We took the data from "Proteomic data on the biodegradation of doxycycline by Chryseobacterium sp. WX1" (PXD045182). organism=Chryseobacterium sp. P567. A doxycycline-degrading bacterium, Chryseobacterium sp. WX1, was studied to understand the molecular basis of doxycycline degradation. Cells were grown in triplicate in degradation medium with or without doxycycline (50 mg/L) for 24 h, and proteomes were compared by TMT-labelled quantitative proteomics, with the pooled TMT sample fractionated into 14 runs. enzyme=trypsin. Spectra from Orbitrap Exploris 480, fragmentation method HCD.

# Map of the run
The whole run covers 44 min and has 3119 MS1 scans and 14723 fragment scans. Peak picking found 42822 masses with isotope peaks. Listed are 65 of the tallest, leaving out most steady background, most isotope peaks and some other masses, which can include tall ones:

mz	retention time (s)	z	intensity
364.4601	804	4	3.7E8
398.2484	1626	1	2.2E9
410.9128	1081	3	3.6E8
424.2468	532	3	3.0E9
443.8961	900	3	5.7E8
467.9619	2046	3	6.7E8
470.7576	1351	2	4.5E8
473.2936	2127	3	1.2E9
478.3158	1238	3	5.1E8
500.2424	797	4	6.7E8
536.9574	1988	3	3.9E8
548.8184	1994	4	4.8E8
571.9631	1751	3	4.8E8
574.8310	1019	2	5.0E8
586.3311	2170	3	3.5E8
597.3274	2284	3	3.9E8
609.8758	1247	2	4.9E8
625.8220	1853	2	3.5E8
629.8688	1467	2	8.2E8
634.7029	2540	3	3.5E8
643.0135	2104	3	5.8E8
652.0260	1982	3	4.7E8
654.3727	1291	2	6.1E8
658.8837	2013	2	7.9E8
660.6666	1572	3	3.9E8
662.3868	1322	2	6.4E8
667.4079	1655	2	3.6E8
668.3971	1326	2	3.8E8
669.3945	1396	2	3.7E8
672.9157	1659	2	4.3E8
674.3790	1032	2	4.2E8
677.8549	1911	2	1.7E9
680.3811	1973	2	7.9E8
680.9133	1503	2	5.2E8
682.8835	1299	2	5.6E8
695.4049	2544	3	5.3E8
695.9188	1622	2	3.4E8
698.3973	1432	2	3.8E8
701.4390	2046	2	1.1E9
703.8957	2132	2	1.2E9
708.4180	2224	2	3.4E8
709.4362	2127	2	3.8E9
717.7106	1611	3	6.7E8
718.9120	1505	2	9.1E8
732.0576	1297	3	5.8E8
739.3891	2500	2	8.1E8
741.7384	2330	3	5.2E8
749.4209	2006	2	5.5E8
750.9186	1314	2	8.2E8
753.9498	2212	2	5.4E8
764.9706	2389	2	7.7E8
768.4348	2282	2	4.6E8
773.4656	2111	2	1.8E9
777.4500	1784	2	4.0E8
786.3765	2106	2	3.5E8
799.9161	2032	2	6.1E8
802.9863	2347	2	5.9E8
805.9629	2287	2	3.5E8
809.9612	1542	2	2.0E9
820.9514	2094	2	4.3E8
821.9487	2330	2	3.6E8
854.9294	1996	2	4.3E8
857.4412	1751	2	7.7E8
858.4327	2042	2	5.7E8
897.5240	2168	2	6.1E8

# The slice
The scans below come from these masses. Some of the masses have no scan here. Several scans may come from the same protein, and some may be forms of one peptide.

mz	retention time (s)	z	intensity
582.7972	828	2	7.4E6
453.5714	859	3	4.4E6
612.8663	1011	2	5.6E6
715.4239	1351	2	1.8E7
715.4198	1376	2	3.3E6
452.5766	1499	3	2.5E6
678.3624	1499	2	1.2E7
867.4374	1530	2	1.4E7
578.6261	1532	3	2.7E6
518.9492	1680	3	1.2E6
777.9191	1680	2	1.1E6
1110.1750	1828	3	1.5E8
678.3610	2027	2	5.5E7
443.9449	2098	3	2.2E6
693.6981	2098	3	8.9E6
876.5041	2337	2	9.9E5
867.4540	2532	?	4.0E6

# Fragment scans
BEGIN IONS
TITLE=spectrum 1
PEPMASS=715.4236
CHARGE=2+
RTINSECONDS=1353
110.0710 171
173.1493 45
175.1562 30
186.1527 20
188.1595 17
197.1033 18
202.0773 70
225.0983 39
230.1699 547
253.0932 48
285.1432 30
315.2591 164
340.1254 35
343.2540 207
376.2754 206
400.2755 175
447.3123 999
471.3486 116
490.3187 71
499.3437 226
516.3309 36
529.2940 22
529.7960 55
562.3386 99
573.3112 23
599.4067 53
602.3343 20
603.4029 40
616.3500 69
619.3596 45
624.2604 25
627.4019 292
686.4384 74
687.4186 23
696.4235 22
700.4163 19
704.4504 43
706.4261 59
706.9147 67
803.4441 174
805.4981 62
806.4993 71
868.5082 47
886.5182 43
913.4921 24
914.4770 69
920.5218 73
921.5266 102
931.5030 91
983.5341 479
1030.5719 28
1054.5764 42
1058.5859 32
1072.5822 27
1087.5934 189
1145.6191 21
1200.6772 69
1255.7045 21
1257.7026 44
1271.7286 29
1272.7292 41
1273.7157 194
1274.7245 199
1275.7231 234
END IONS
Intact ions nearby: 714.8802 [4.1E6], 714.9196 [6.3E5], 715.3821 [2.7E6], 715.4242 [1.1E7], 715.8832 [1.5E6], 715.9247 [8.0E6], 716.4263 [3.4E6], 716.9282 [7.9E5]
Sequence: (+229.16)-IGVQSPGN(+0.98)AK(+229.16)
Confidence: 99%
Close rivals: nothing close
Source protein: TonB-dependent siderophore receptor (EU348_19685, A0A411DSC4, Chryseobacterium indologenes)
Fragment annotation: y2 (447.3123); whole tag (230.1699); b8 (983.5341); b4 (627.4019); b3 (499.3437); b1 (343.2540); y1 (376.2754); y9 (1087.5934); b2 (400.2755); y6 (803.4441); a1 (315.2591); a3 (471.3486); y3 (562.3386); y7 (931.5030); y7-NH3 (914.4770); precursor-NH3²⁺ (706.9147); a4 (599.4067); b7 (868.5082); y4 (619.3596); b9 (1054.5764); y8 (1030.5719); y7-H2O (913.4921); b5-H2O (696.4235); y4-NH3 (602.3343)

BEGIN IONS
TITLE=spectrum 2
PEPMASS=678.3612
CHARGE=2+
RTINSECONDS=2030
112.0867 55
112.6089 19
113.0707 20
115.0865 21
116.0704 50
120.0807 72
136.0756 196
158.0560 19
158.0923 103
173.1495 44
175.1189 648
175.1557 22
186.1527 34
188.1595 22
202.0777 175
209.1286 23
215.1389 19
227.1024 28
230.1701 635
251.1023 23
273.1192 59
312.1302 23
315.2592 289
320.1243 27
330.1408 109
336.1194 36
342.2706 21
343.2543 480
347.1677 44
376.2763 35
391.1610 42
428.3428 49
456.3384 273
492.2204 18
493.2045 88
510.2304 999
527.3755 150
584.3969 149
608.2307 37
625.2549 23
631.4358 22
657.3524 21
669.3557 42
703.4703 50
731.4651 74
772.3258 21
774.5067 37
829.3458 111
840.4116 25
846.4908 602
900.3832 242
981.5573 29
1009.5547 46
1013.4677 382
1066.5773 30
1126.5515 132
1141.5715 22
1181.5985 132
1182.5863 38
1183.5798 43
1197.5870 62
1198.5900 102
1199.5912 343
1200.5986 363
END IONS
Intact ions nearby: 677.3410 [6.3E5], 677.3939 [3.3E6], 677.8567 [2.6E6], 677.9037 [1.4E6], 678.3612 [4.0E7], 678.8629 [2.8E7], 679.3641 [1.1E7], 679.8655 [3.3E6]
Sequence: (+229.16)-IIAGFDYGDR
Confidence: 99%
Close rivals: nothing close
Source protein: TonB-dependent siderophore receptor (EU348_19685, A0A411DSC4, Chryseobacterium indologenes)
Fragment annotation: y4 (510.2304); y1 (175.1189); whole tag (230.1701); b6 (846.4908); b1 (343.2543); y9 (1013.4677); a1 (315.2592); b2 (456.3384); y8 (900.3832); imm Y (136.0756); b3 (527.3755); b4 (584.3969); b9 (1181.5985); y7 (829.3458); y3-NH3 (330.1408); y1-NH3 (158.0923); y4-NH3 (493.2045); b5 (731.4651); imm F (120.0807); y2-NH3 (273.1192); imm R-NH3 (112.0867); a5 (703.4703); a2 (428.3428); b7 (1009.5547); y3 (347.1677); precursor-H2O²⁺ (669.3557); int. AGFD (391.1610); y5-NH3 (608.2307); int. DYG (336.1194); b8 (1066.5773); a7 (981.5573); int. GFD (320.1243); y5 (625.2549); y6 (772.3258); y4-H2O (492.2204)

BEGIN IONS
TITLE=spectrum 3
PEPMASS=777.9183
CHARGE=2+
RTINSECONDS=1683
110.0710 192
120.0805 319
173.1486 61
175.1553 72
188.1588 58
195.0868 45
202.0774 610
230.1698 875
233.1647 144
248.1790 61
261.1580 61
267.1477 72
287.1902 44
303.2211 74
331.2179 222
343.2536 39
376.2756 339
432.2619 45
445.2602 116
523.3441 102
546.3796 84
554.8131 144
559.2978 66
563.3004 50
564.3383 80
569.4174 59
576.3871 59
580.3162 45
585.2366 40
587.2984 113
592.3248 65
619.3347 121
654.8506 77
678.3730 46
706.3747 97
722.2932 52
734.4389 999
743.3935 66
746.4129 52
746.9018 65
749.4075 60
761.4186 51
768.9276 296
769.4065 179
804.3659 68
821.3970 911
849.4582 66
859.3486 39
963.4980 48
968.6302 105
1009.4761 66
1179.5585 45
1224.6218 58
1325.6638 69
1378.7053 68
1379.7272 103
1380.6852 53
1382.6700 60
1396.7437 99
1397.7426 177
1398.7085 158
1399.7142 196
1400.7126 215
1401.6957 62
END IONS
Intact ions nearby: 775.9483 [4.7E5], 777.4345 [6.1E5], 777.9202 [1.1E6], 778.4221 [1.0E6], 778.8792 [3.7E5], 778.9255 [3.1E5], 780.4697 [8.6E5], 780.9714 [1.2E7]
Sequence: (+229.16)-TNFNDPNFK(+229.16)
Confidence: 99%
Close rivals: nothing close
Source protein: TonB-dependent siderophore receptor (EU348_19685, A0A411DSC4, Chryseobacterium indologenes)
Fragment annotation: y4 (734.4389); b5 (821.3970); whole tag (230.1698); y1 (376.2756); imm F (120.0805); b1 (331.2179); precursor-NH3²⁺ (769.4065); b2 (445.2602); y2 (523.3441); b4 (706.3747); a3 (564.3383); a1 (303.2211); b5-NH3 (804.3659); y5 (849.4582); b3 (592.3248); y8 (1224.6218); y6 (963.4980); a4 (678.3730); b8 (1179.5585)

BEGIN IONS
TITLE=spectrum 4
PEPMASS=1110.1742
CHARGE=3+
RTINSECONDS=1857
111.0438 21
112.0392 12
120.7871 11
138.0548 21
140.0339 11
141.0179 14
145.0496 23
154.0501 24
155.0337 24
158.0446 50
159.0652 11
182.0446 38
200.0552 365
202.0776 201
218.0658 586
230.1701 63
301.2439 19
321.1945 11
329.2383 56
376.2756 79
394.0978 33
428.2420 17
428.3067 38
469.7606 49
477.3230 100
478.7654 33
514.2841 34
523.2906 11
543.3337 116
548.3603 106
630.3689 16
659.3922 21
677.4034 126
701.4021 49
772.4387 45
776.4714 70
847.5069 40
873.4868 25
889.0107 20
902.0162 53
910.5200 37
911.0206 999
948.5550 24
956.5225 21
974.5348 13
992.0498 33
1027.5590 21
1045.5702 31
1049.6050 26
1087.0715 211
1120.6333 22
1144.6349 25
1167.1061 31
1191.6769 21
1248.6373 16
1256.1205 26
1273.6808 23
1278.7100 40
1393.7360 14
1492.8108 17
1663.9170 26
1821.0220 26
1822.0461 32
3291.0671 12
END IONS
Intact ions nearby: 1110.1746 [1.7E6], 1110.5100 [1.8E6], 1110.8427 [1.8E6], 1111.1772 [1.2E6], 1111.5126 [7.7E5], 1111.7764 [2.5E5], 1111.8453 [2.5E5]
Sequence: not identified

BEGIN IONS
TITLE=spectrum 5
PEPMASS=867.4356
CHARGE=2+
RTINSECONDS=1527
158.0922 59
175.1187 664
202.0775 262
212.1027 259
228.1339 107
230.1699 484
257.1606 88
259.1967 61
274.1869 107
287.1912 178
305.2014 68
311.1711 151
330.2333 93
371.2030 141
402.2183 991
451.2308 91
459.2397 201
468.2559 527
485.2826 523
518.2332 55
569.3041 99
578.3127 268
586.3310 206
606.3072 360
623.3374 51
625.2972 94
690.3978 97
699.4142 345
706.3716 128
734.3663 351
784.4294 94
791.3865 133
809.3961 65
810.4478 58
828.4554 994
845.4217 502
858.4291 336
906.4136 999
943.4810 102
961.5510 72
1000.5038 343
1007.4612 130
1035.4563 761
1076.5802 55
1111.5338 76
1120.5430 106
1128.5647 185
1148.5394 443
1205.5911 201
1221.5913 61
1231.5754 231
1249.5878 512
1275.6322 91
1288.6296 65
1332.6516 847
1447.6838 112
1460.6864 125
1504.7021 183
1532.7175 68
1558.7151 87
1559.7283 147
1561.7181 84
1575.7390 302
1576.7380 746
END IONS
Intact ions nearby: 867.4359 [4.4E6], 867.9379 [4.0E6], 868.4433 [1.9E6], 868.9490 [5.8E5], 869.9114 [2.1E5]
Sequence: (+229.16)-GDGFQGDEITPNVR
Confidence: 99%
Close rivals: nothing close
Source protein: DNA ligase (ligA, A0A0N0IUA6, Chryseobacterium indologenes)
Fragment annotation: b7 (906.4136); y7 (828.4554); b2 (402.2183); y12 (1332.6516); b8 (1035.4563); y1 (175.1187); y4-NH3 (468.2559); y4 (485.2826); b10 (1249.5878); whole tag (230.1699); b9 (1148.5394); b4 (606.3072); b5 (734.3663); y6 (699.4142); y9 (1000.5038); precursor-H2O²⁺ (858.4291); a4 (578.3127); int. PN (212.1027); b10-H2O (1231.5754); y5 (586.3310); b3 (459.2397); y10 (1128.5647); b1 (287.1912); int. PNV (311.1711); y3-NH3 (371.2030); b6 (791.3865); a8 (1007.4612); a5 (706.3716); b12 (1460.6864); y13 (1447.6838); y2 (274.1869); a9 (1120.5430); y8 (943.4810); y5-NH3 (569.3041); y11 (1275.6322); y2-NH3 (257.1606); y10-NH3 (1111.5338); a1 (259.1967); a10 (1221.5913); y1-NH3 (158.0922); y7-H2O (810.4478)

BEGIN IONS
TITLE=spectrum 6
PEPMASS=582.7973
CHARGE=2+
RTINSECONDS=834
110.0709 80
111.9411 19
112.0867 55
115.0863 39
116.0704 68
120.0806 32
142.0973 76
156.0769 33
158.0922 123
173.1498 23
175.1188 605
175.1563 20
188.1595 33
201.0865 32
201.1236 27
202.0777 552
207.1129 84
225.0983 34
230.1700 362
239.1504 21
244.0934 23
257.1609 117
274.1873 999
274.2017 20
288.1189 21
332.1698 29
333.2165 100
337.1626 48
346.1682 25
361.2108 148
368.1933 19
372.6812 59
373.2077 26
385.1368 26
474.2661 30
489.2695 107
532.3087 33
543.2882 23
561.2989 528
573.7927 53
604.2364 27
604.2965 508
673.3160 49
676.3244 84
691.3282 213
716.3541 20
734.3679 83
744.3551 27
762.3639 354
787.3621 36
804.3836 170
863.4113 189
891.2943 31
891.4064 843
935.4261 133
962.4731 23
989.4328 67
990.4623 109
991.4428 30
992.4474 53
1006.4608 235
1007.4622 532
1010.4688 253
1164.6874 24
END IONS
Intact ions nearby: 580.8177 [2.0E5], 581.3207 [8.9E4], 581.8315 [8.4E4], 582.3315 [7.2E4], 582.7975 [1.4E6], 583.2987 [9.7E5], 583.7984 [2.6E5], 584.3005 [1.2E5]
Sequence: (+229.16)-MQDSAEVR
Confidence: 99%
Close rivals: nothing close
Source protein: DNA ligase (ligA, A0A0N0IUA6, Chryseobacterium indologenes)
Fragment annotation: y2 (274.1873); b6 (891.4064); y1 (175.1188); y5 (561.2989); b3 (604.2965); whole tag (230.1700); b5 (762.3639); b4 (691.3282); a6 (863.4113); y7 (804.3836); b1 (361.2108); y1-NH3 (158.0922); y2-NH3 (257.1609); b2 (489.2695); a1 (333.2165); y6 (676.3244); a5 (734.3679); imm R-NH3 (112.0867); precursor-H2O²⁺ (573.7927); b4-H2O (673.3160); y7-NH3 (787.3621); int. AE (201.0865); y4 (474.2661); b5-H2O (744.3551); int. QD (244.0934); y5-H2O (543.2882); int. SAE (288.1189)

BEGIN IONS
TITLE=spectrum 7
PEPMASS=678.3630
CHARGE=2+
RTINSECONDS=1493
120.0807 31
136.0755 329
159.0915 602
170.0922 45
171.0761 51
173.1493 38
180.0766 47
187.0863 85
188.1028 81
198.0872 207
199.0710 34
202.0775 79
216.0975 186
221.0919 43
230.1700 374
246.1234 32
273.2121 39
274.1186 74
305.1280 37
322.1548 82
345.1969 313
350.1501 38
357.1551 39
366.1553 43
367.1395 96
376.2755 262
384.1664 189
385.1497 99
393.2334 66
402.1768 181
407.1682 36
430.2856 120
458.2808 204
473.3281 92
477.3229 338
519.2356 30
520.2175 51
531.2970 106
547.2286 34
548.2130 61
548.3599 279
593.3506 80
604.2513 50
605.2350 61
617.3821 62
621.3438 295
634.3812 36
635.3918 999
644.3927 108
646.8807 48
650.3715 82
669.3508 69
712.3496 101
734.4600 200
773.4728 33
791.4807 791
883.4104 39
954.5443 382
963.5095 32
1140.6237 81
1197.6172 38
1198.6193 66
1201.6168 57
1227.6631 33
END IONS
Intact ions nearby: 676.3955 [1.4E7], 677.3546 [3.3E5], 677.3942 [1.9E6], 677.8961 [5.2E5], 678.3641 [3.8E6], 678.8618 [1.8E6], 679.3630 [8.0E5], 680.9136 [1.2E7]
Sequence: QSWYGVSATK(+229.16)
Confidence: 99%
Close rivals: nothing close
Source protein: TonB-dependent siderophore receptor (EU348_19685, A0A411DSC4, Chryseobacterium indologenes)
Fragment annotation: y4 (635.3918); y6 (791.4807); imm W (159.0915); y7 (954.5443); whole tag (230.1700); y2 (477.3229); imm Y (136.0755); y3 (548.3599); y1 (376.2755); b2-H2O (198.0872); y5 (734.4600); b3-H2O (384.1664); b2 (216.0975); b3 (402.1768); b3-NH3 (385.1497); int. WY-CO (322.1548); y8 (1140.6237); a2 (188.1028); int. SW (274.1186); precursor-H2O²⁺ (669.3508); y4-H2O (617.3821); b5-NH3 (605.2350); b4-NH3 (548.2130); b5-H2O (604.2513); int. YG (221.0919); int. WY (350.1501); int. WYG (407.1682); b4-H2O (547.2286); b2-NH3 (199.0710); y9 (1227.6631); y6-H2O (773.4728); int. SW-CO (246.1234)

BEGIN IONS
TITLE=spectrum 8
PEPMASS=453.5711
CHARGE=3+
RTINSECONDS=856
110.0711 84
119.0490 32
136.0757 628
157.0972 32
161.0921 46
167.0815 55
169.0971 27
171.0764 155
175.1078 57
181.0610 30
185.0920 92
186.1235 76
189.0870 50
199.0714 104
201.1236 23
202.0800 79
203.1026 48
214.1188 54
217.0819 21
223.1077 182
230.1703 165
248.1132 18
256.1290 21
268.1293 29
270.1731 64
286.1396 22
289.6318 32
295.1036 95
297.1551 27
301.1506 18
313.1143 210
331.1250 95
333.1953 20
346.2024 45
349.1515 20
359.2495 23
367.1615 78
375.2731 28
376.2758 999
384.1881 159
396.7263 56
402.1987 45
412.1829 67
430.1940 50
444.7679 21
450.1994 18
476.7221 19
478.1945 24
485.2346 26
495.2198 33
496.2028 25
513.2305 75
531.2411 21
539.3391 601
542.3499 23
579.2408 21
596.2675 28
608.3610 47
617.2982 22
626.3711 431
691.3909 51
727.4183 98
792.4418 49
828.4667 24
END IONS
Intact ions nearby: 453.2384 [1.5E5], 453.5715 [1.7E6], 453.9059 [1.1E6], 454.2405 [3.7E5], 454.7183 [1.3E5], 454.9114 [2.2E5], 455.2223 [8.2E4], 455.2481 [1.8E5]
Sequence: unknown

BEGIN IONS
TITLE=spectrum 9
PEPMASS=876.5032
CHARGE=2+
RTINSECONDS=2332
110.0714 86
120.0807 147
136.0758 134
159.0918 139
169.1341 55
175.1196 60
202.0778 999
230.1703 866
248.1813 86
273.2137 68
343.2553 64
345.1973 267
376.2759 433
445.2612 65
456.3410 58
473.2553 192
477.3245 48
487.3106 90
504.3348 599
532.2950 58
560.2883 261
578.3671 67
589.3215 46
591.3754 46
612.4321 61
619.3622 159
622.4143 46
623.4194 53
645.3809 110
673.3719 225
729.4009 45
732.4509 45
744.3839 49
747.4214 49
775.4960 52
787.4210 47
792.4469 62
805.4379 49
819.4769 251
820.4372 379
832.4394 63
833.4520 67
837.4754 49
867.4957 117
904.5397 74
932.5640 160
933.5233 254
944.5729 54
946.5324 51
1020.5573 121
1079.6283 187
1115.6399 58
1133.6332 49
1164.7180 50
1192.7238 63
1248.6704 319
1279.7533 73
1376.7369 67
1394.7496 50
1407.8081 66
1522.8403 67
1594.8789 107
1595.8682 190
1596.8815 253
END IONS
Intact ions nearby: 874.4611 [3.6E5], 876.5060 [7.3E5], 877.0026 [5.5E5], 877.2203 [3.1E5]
Sequence: (+229.16)-DQSLFLSLDQK(+229.16)
Confidence: 99%
Close rivals: nothing close
Source protein: TonB-dependent siderophore receptor (EU348_19685, A0A411DSC4, Chryseobacterium indologenes)
Fragment annotation: whole tag (230.1703); y2 (504.3348); y1 (376.2759); b5 (820.4372); b9 (1248.6704); b1 (345.1973); b3 (560.2883); b6 (933.5233); y5 (819.4769); b4 (673.3719); b2 (473.2553); y7 (1079.6283); y6 (932.5640); y3 (619.3622); imm F (120.0807); b7 (1020.5573); precursor-H2O²⁺ (867.4957); a4 (645.3809); y2-NH3 (487.3106); y9 (1279.7533); b10 (1376.7369); y10 (1407.8081); a2 (445.2612); y8 (1192.7238); a5 (792.4469); a3 (532.2950); b8-H2O (1115.6399); b8 (1133.6332); y4 (732.4509)

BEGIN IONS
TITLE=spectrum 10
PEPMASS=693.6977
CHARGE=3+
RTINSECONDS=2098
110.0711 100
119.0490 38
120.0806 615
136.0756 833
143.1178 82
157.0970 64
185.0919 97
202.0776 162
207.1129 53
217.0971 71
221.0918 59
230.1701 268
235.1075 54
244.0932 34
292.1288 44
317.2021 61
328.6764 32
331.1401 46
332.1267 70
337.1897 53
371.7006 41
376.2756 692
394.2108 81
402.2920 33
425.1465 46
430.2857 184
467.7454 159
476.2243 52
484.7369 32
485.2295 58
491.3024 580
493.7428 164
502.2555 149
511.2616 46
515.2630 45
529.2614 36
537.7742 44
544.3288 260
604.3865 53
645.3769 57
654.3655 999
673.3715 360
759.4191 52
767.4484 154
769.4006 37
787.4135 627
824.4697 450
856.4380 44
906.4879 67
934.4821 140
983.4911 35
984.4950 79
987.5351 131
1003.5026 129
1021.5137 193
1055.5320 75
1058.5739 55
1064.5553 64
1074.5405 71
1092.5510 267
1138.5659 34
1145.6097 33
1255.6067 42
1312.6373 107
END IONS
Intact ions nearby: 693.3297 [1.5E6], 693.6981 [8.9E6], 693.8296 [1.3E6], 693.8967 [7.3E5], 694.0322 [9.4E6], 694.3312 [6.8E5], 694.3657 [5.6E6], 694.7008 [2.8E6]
Sequence: (+229.16)-SINENFSAYGIYDK(+229.16)
Confidence: 99%
Close rivals: nothing close
Source protein: TonB-dependent siderophore receptor (EU348_19685, A0A411DSC4, Chryseobacterium indologenes)
Fragment annotation: y3 (654.3655); imm Y (136.0756); y1 (376.2756); b5 (787.4135); imm F (120.0806); y2 (491.3024); y5 (824.4697); b4 (673.3715); whole tag (230.1701); b8 (1092.5510); b3 (544.3288); b7 (1021.5137); b2 (430.2857); y4 (767.4484); b6 (934.4821); y6 (987.5351); b7-H2O (1003.5026); b10 (1312.6373); b8-H2O (1074.5405); int. FS-H2O (217.0971); a6 (906.4879); a8 (1064.5553); b1 (317.2021); int. YG (221.0918); a4 (645.3769); y7 (1058.5739); int. FS (235.1075); int. FS-CO (207.1129); a5 (759.4191); int. AYG (292.1288); b9 (1255.6067); b5-H2O (769.4006); int. NE (244.0932); a2 (402.2920); y8 (1145.6097)

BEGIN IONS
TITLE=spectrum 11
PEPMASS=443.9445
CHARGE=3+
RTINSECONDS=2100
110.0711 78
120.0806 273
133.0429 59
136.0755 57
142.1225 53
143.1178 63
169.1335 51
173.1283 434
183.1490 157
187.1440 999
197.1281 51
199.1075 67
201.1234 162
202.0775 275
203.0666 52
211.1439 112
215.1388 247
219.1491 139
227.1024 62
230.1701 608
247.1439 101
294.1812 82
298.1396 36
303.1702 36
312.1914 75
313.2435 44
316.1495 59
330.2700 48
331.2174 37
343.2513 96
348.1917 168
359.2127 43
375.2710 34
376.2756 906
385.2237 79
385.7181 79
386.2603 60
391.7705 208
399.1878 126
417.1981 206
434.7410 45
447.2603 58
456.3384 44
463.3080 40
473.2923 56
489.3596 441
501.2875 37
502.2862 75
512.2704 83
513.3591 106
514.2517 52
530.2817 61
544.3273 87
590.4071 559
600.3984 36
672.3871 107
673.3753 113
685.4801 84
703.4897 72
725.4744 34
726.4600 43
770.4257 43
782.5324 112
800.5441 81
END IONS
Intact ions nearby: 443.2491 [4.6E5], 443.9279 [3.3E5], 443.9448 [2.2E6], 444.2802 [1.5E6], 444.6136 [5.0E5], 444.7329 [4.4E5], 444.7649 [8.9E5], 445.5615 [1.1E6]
Sequence: TISDIPLTLK(+229.16)
Confidence: 99%
Close rivals: nothing close
Source protein: DNA ligase (ligA, A0A0N0IUA6, Chryseobacterium indologenes)
Fragment annotation: a2 (187.1440); y1 (376.2756); whole tag (230.1701); y3 (590.4071); y2 (489.3596); int. IS-CO (173.1283); b2 (215.1388); y5-H2O²⁺ (391.7705); b4 (417.1981); int. IS (201.1234); int. IP-CO (183.1490); b4-H2O (399.1878); int. IP (211.1439); y5-H2O (782.5324); y4-H2O (685.4801); b5-H2O (512.2704); int. PLT-H2O (294.1812); y5 (800.5441); int. PLT (312.1914); a5 (502.2862); y4 (703.4897); b5 (530.2817); int. ISD (316.1495); int. SD (203.0666); b2-H2O (197.1281); int. ISD-H2O (298.1396)

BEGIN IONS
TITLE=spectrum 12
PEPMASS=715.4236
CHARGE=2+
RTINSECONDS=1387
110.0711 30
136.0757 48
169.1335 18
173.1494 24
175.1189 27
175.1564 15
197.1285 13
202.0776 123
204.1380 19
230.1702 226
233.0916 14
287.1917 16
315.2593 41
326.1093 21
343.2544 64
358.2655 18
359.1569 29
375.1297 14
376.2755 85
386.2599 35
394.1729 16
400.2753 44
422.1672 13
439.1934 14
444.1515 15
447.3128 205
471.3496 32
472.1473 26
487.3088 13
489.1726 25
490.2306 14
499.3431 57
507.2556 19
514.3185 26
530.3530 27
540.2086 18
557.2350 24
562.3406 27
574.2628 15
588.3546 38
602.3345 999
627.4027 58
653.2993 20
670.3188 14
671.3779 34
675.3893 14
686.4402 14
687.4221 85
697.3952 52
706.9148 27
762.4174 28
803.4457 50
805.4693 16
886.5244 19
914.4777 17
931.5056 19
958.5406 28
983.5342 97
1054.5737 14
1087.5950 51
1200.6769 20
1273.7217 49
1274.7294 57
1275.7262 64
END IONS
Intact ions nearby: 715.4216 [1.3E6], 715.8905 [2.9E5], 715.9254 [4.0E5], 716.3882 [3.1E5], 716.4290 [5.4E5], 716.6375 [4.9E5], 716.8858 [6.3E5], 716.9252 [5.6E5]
The same precursor as scan 1. Recurring here: that scan's b8, b9, y1, y2, y3, y6, y7 and y9.
Sequence: (+229.16)-IGVQSPGN(+0.98)AK(+229.16)
Confidence: 99%
Close rivals: nothing close
Source protein: TonB-dependent siderophore receptor (EU348_19685, A0A411DSC4, Chryseobacterium indologenes)
Fragment annotation: y4-NH3 (602.3345); whole tag (230.1702); y2 (447.3128); b8 (983.5342); y1 (376.2755); b1 (343.2544); b4 (627.4027); b3 (499.3431); y9 (1087.5950); y6 (803.4457); b2 (400.2753); a1 (315.2593); a3 (471.3496); precursor-NH3²⁺ (706.9148); y3 (562.3406); y7 (931.5056); y1-H2O (358.2655); y7-NH3 (914.4777); b9 (1054.5737)

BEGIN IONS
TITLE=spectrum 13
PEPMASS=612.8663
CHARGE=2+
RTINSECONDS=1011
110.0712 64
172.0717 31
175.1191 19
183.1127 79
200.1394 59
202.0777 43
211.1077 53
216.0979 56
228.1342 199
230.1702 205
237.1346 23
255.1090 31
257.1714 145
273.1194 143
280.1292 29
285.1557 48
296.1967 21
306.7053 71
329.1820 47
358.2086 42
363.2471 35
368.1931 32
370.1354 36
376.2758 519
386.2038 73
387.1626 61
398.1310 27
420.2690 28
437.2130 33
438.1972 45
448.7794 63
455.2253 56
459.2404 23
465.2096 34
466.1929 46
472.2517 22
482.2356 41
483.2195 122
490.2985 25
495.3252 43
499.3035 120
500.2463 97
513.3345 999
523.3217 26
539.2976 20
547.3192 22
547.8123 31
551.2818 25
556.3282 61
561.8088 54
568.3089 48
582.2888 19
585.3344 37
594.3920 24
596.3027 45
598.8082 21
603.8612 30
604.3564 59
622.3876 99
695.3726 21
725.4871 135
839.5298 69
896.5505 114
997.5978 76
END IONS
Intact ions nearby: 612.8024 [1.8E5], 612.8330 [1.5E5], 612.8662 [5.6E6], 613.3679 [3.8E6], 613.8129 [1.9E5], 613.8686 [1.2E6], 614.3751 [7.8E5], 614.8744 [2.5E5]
Sequence: LNTGNIVHK(+229.16)
Confidence: 99%
Close rivals: nothing close
Source protein: TonB-dependent siderophore receptor (EU348_19685, A0A411DSC4, Chryseobacterium indologenes)
Fragment annotation: y2 (513.3345); y1 (376.2758); whole tag (230.1702); b2 (228.1342); int. NTG (273.1194); y4 (725.4871); b5-NH3 (483.2195); y7²⁺ (499.3035); y6 (896.5505); b5 (500.2463); y7 (997.5978); b4 (386.2038); y5 (839.5298); imm H (110.0712); y6²⁺ (448.7794); int. NTGN (387.1626); y8²⁺ (556.3282); precursor-NH3²⁺ (604.3564); a2 (200.1394); int. NT (216.0979); b2-NH3 (211.1077); int. GNI (285.1557); b3 (329.1820); b6-NH3 (596.3027); y2-H2O (495.3252); a4 (358.2086); b5-H2O (482.2356); y4²⁺ (363.2471); b4-H2O (368.1931); y8-NH3²⁺ (547.8123); int. GN (172.0717); int. NTG-H2O (255.1090); precursor-H2O²⁺ (603.8612); y5²⁺ (420.2690); y7-H2O²⁺ (490.2985); y3-H2O (594.3920); int. VH (237.1346); a5 (472.2517); y8-H2O²⁺ (547.3192); b7-NH3 (695.3726)

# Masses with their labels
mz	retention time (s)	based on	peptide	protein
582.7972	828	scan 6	(+229.16)-MQDSAEVR	ligA
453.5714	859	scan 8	unassigned	-
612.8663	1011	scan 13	LNTGNIVHK(+229.16)	TonB-dependent siderophore receptor (A0A411DSC4)
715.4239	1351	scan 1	(+229.16)-IGVQSPGN(+0.98)AK(+229.16)	TonB-dependent siderophore receptor (A0A411DSC4)
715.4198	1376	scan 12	(+229.16)-IGVQSPGN(+0.98)AK(+229.16)	TonB-dependent siderophore receptor (A0A411DSC4)
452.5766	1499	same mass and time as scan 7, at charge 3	QSWYGVSATK(+229.16)	TonB-dependent siderophore receptor (A0A411DSC4)
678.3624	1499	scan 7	QSWYGVSATK(+229.16)	TonB-dependent siderophore receptor (A0A411DSC4)
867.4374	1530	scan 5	(+229.16)-GDGFQGDEITPNVR	ligA
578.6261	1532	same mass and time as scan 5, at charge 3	(+229.16)-GDGFQGDEITPNVR	ligA
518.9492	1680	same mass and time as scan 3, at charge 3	(+229.16)-TNFNDPNFK(+229.16)	TonB-dependent siderophore receptor (A0A411DSC4)
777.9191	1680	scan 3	(+229.16)-TNFNDPNFK(+229.16)	TonB-dependent siderophore receptor (A0A411DSC4)
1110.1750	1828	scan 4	unassigned	-
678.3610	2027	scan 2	(+229.16)-IIAGFDYGDR	TonB-dependent siderophore receptor (A0A411DSC4)
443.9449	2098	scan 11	TISDIPLTLK(+229.16)	ligA
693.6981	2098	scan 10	(+229.16)-SINENFSAYGIYDK(+229.16)	TonB-dependent siderophore receptor (A0A411DSC4)
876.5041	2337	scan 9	(+229.16)-DQSLFLSLDQK(+229.16)	TonB-dependent siderophore receptor (A0A411DSC4)
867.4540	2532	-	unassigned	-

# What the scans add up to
- Scans 1, 2, 3, 7, 9, 10, 12 and 13: 7 peptides of TonB-dependent siderophore receptor (EU348_19685, A0A411DSC4, Chryseobacterium indologenes). These scans cover residues 268-276, 282-292, 351-369, 480-493, 604-613 and 645-654 of its 718 residues.
- Scans 5, 6 and 11: 3 peptides of DNA ligase (ligA, A0A0N0IUA6, Chryseobacterium indologenes). These scans cover residues 136-159 and 207-214 of its 668 residues.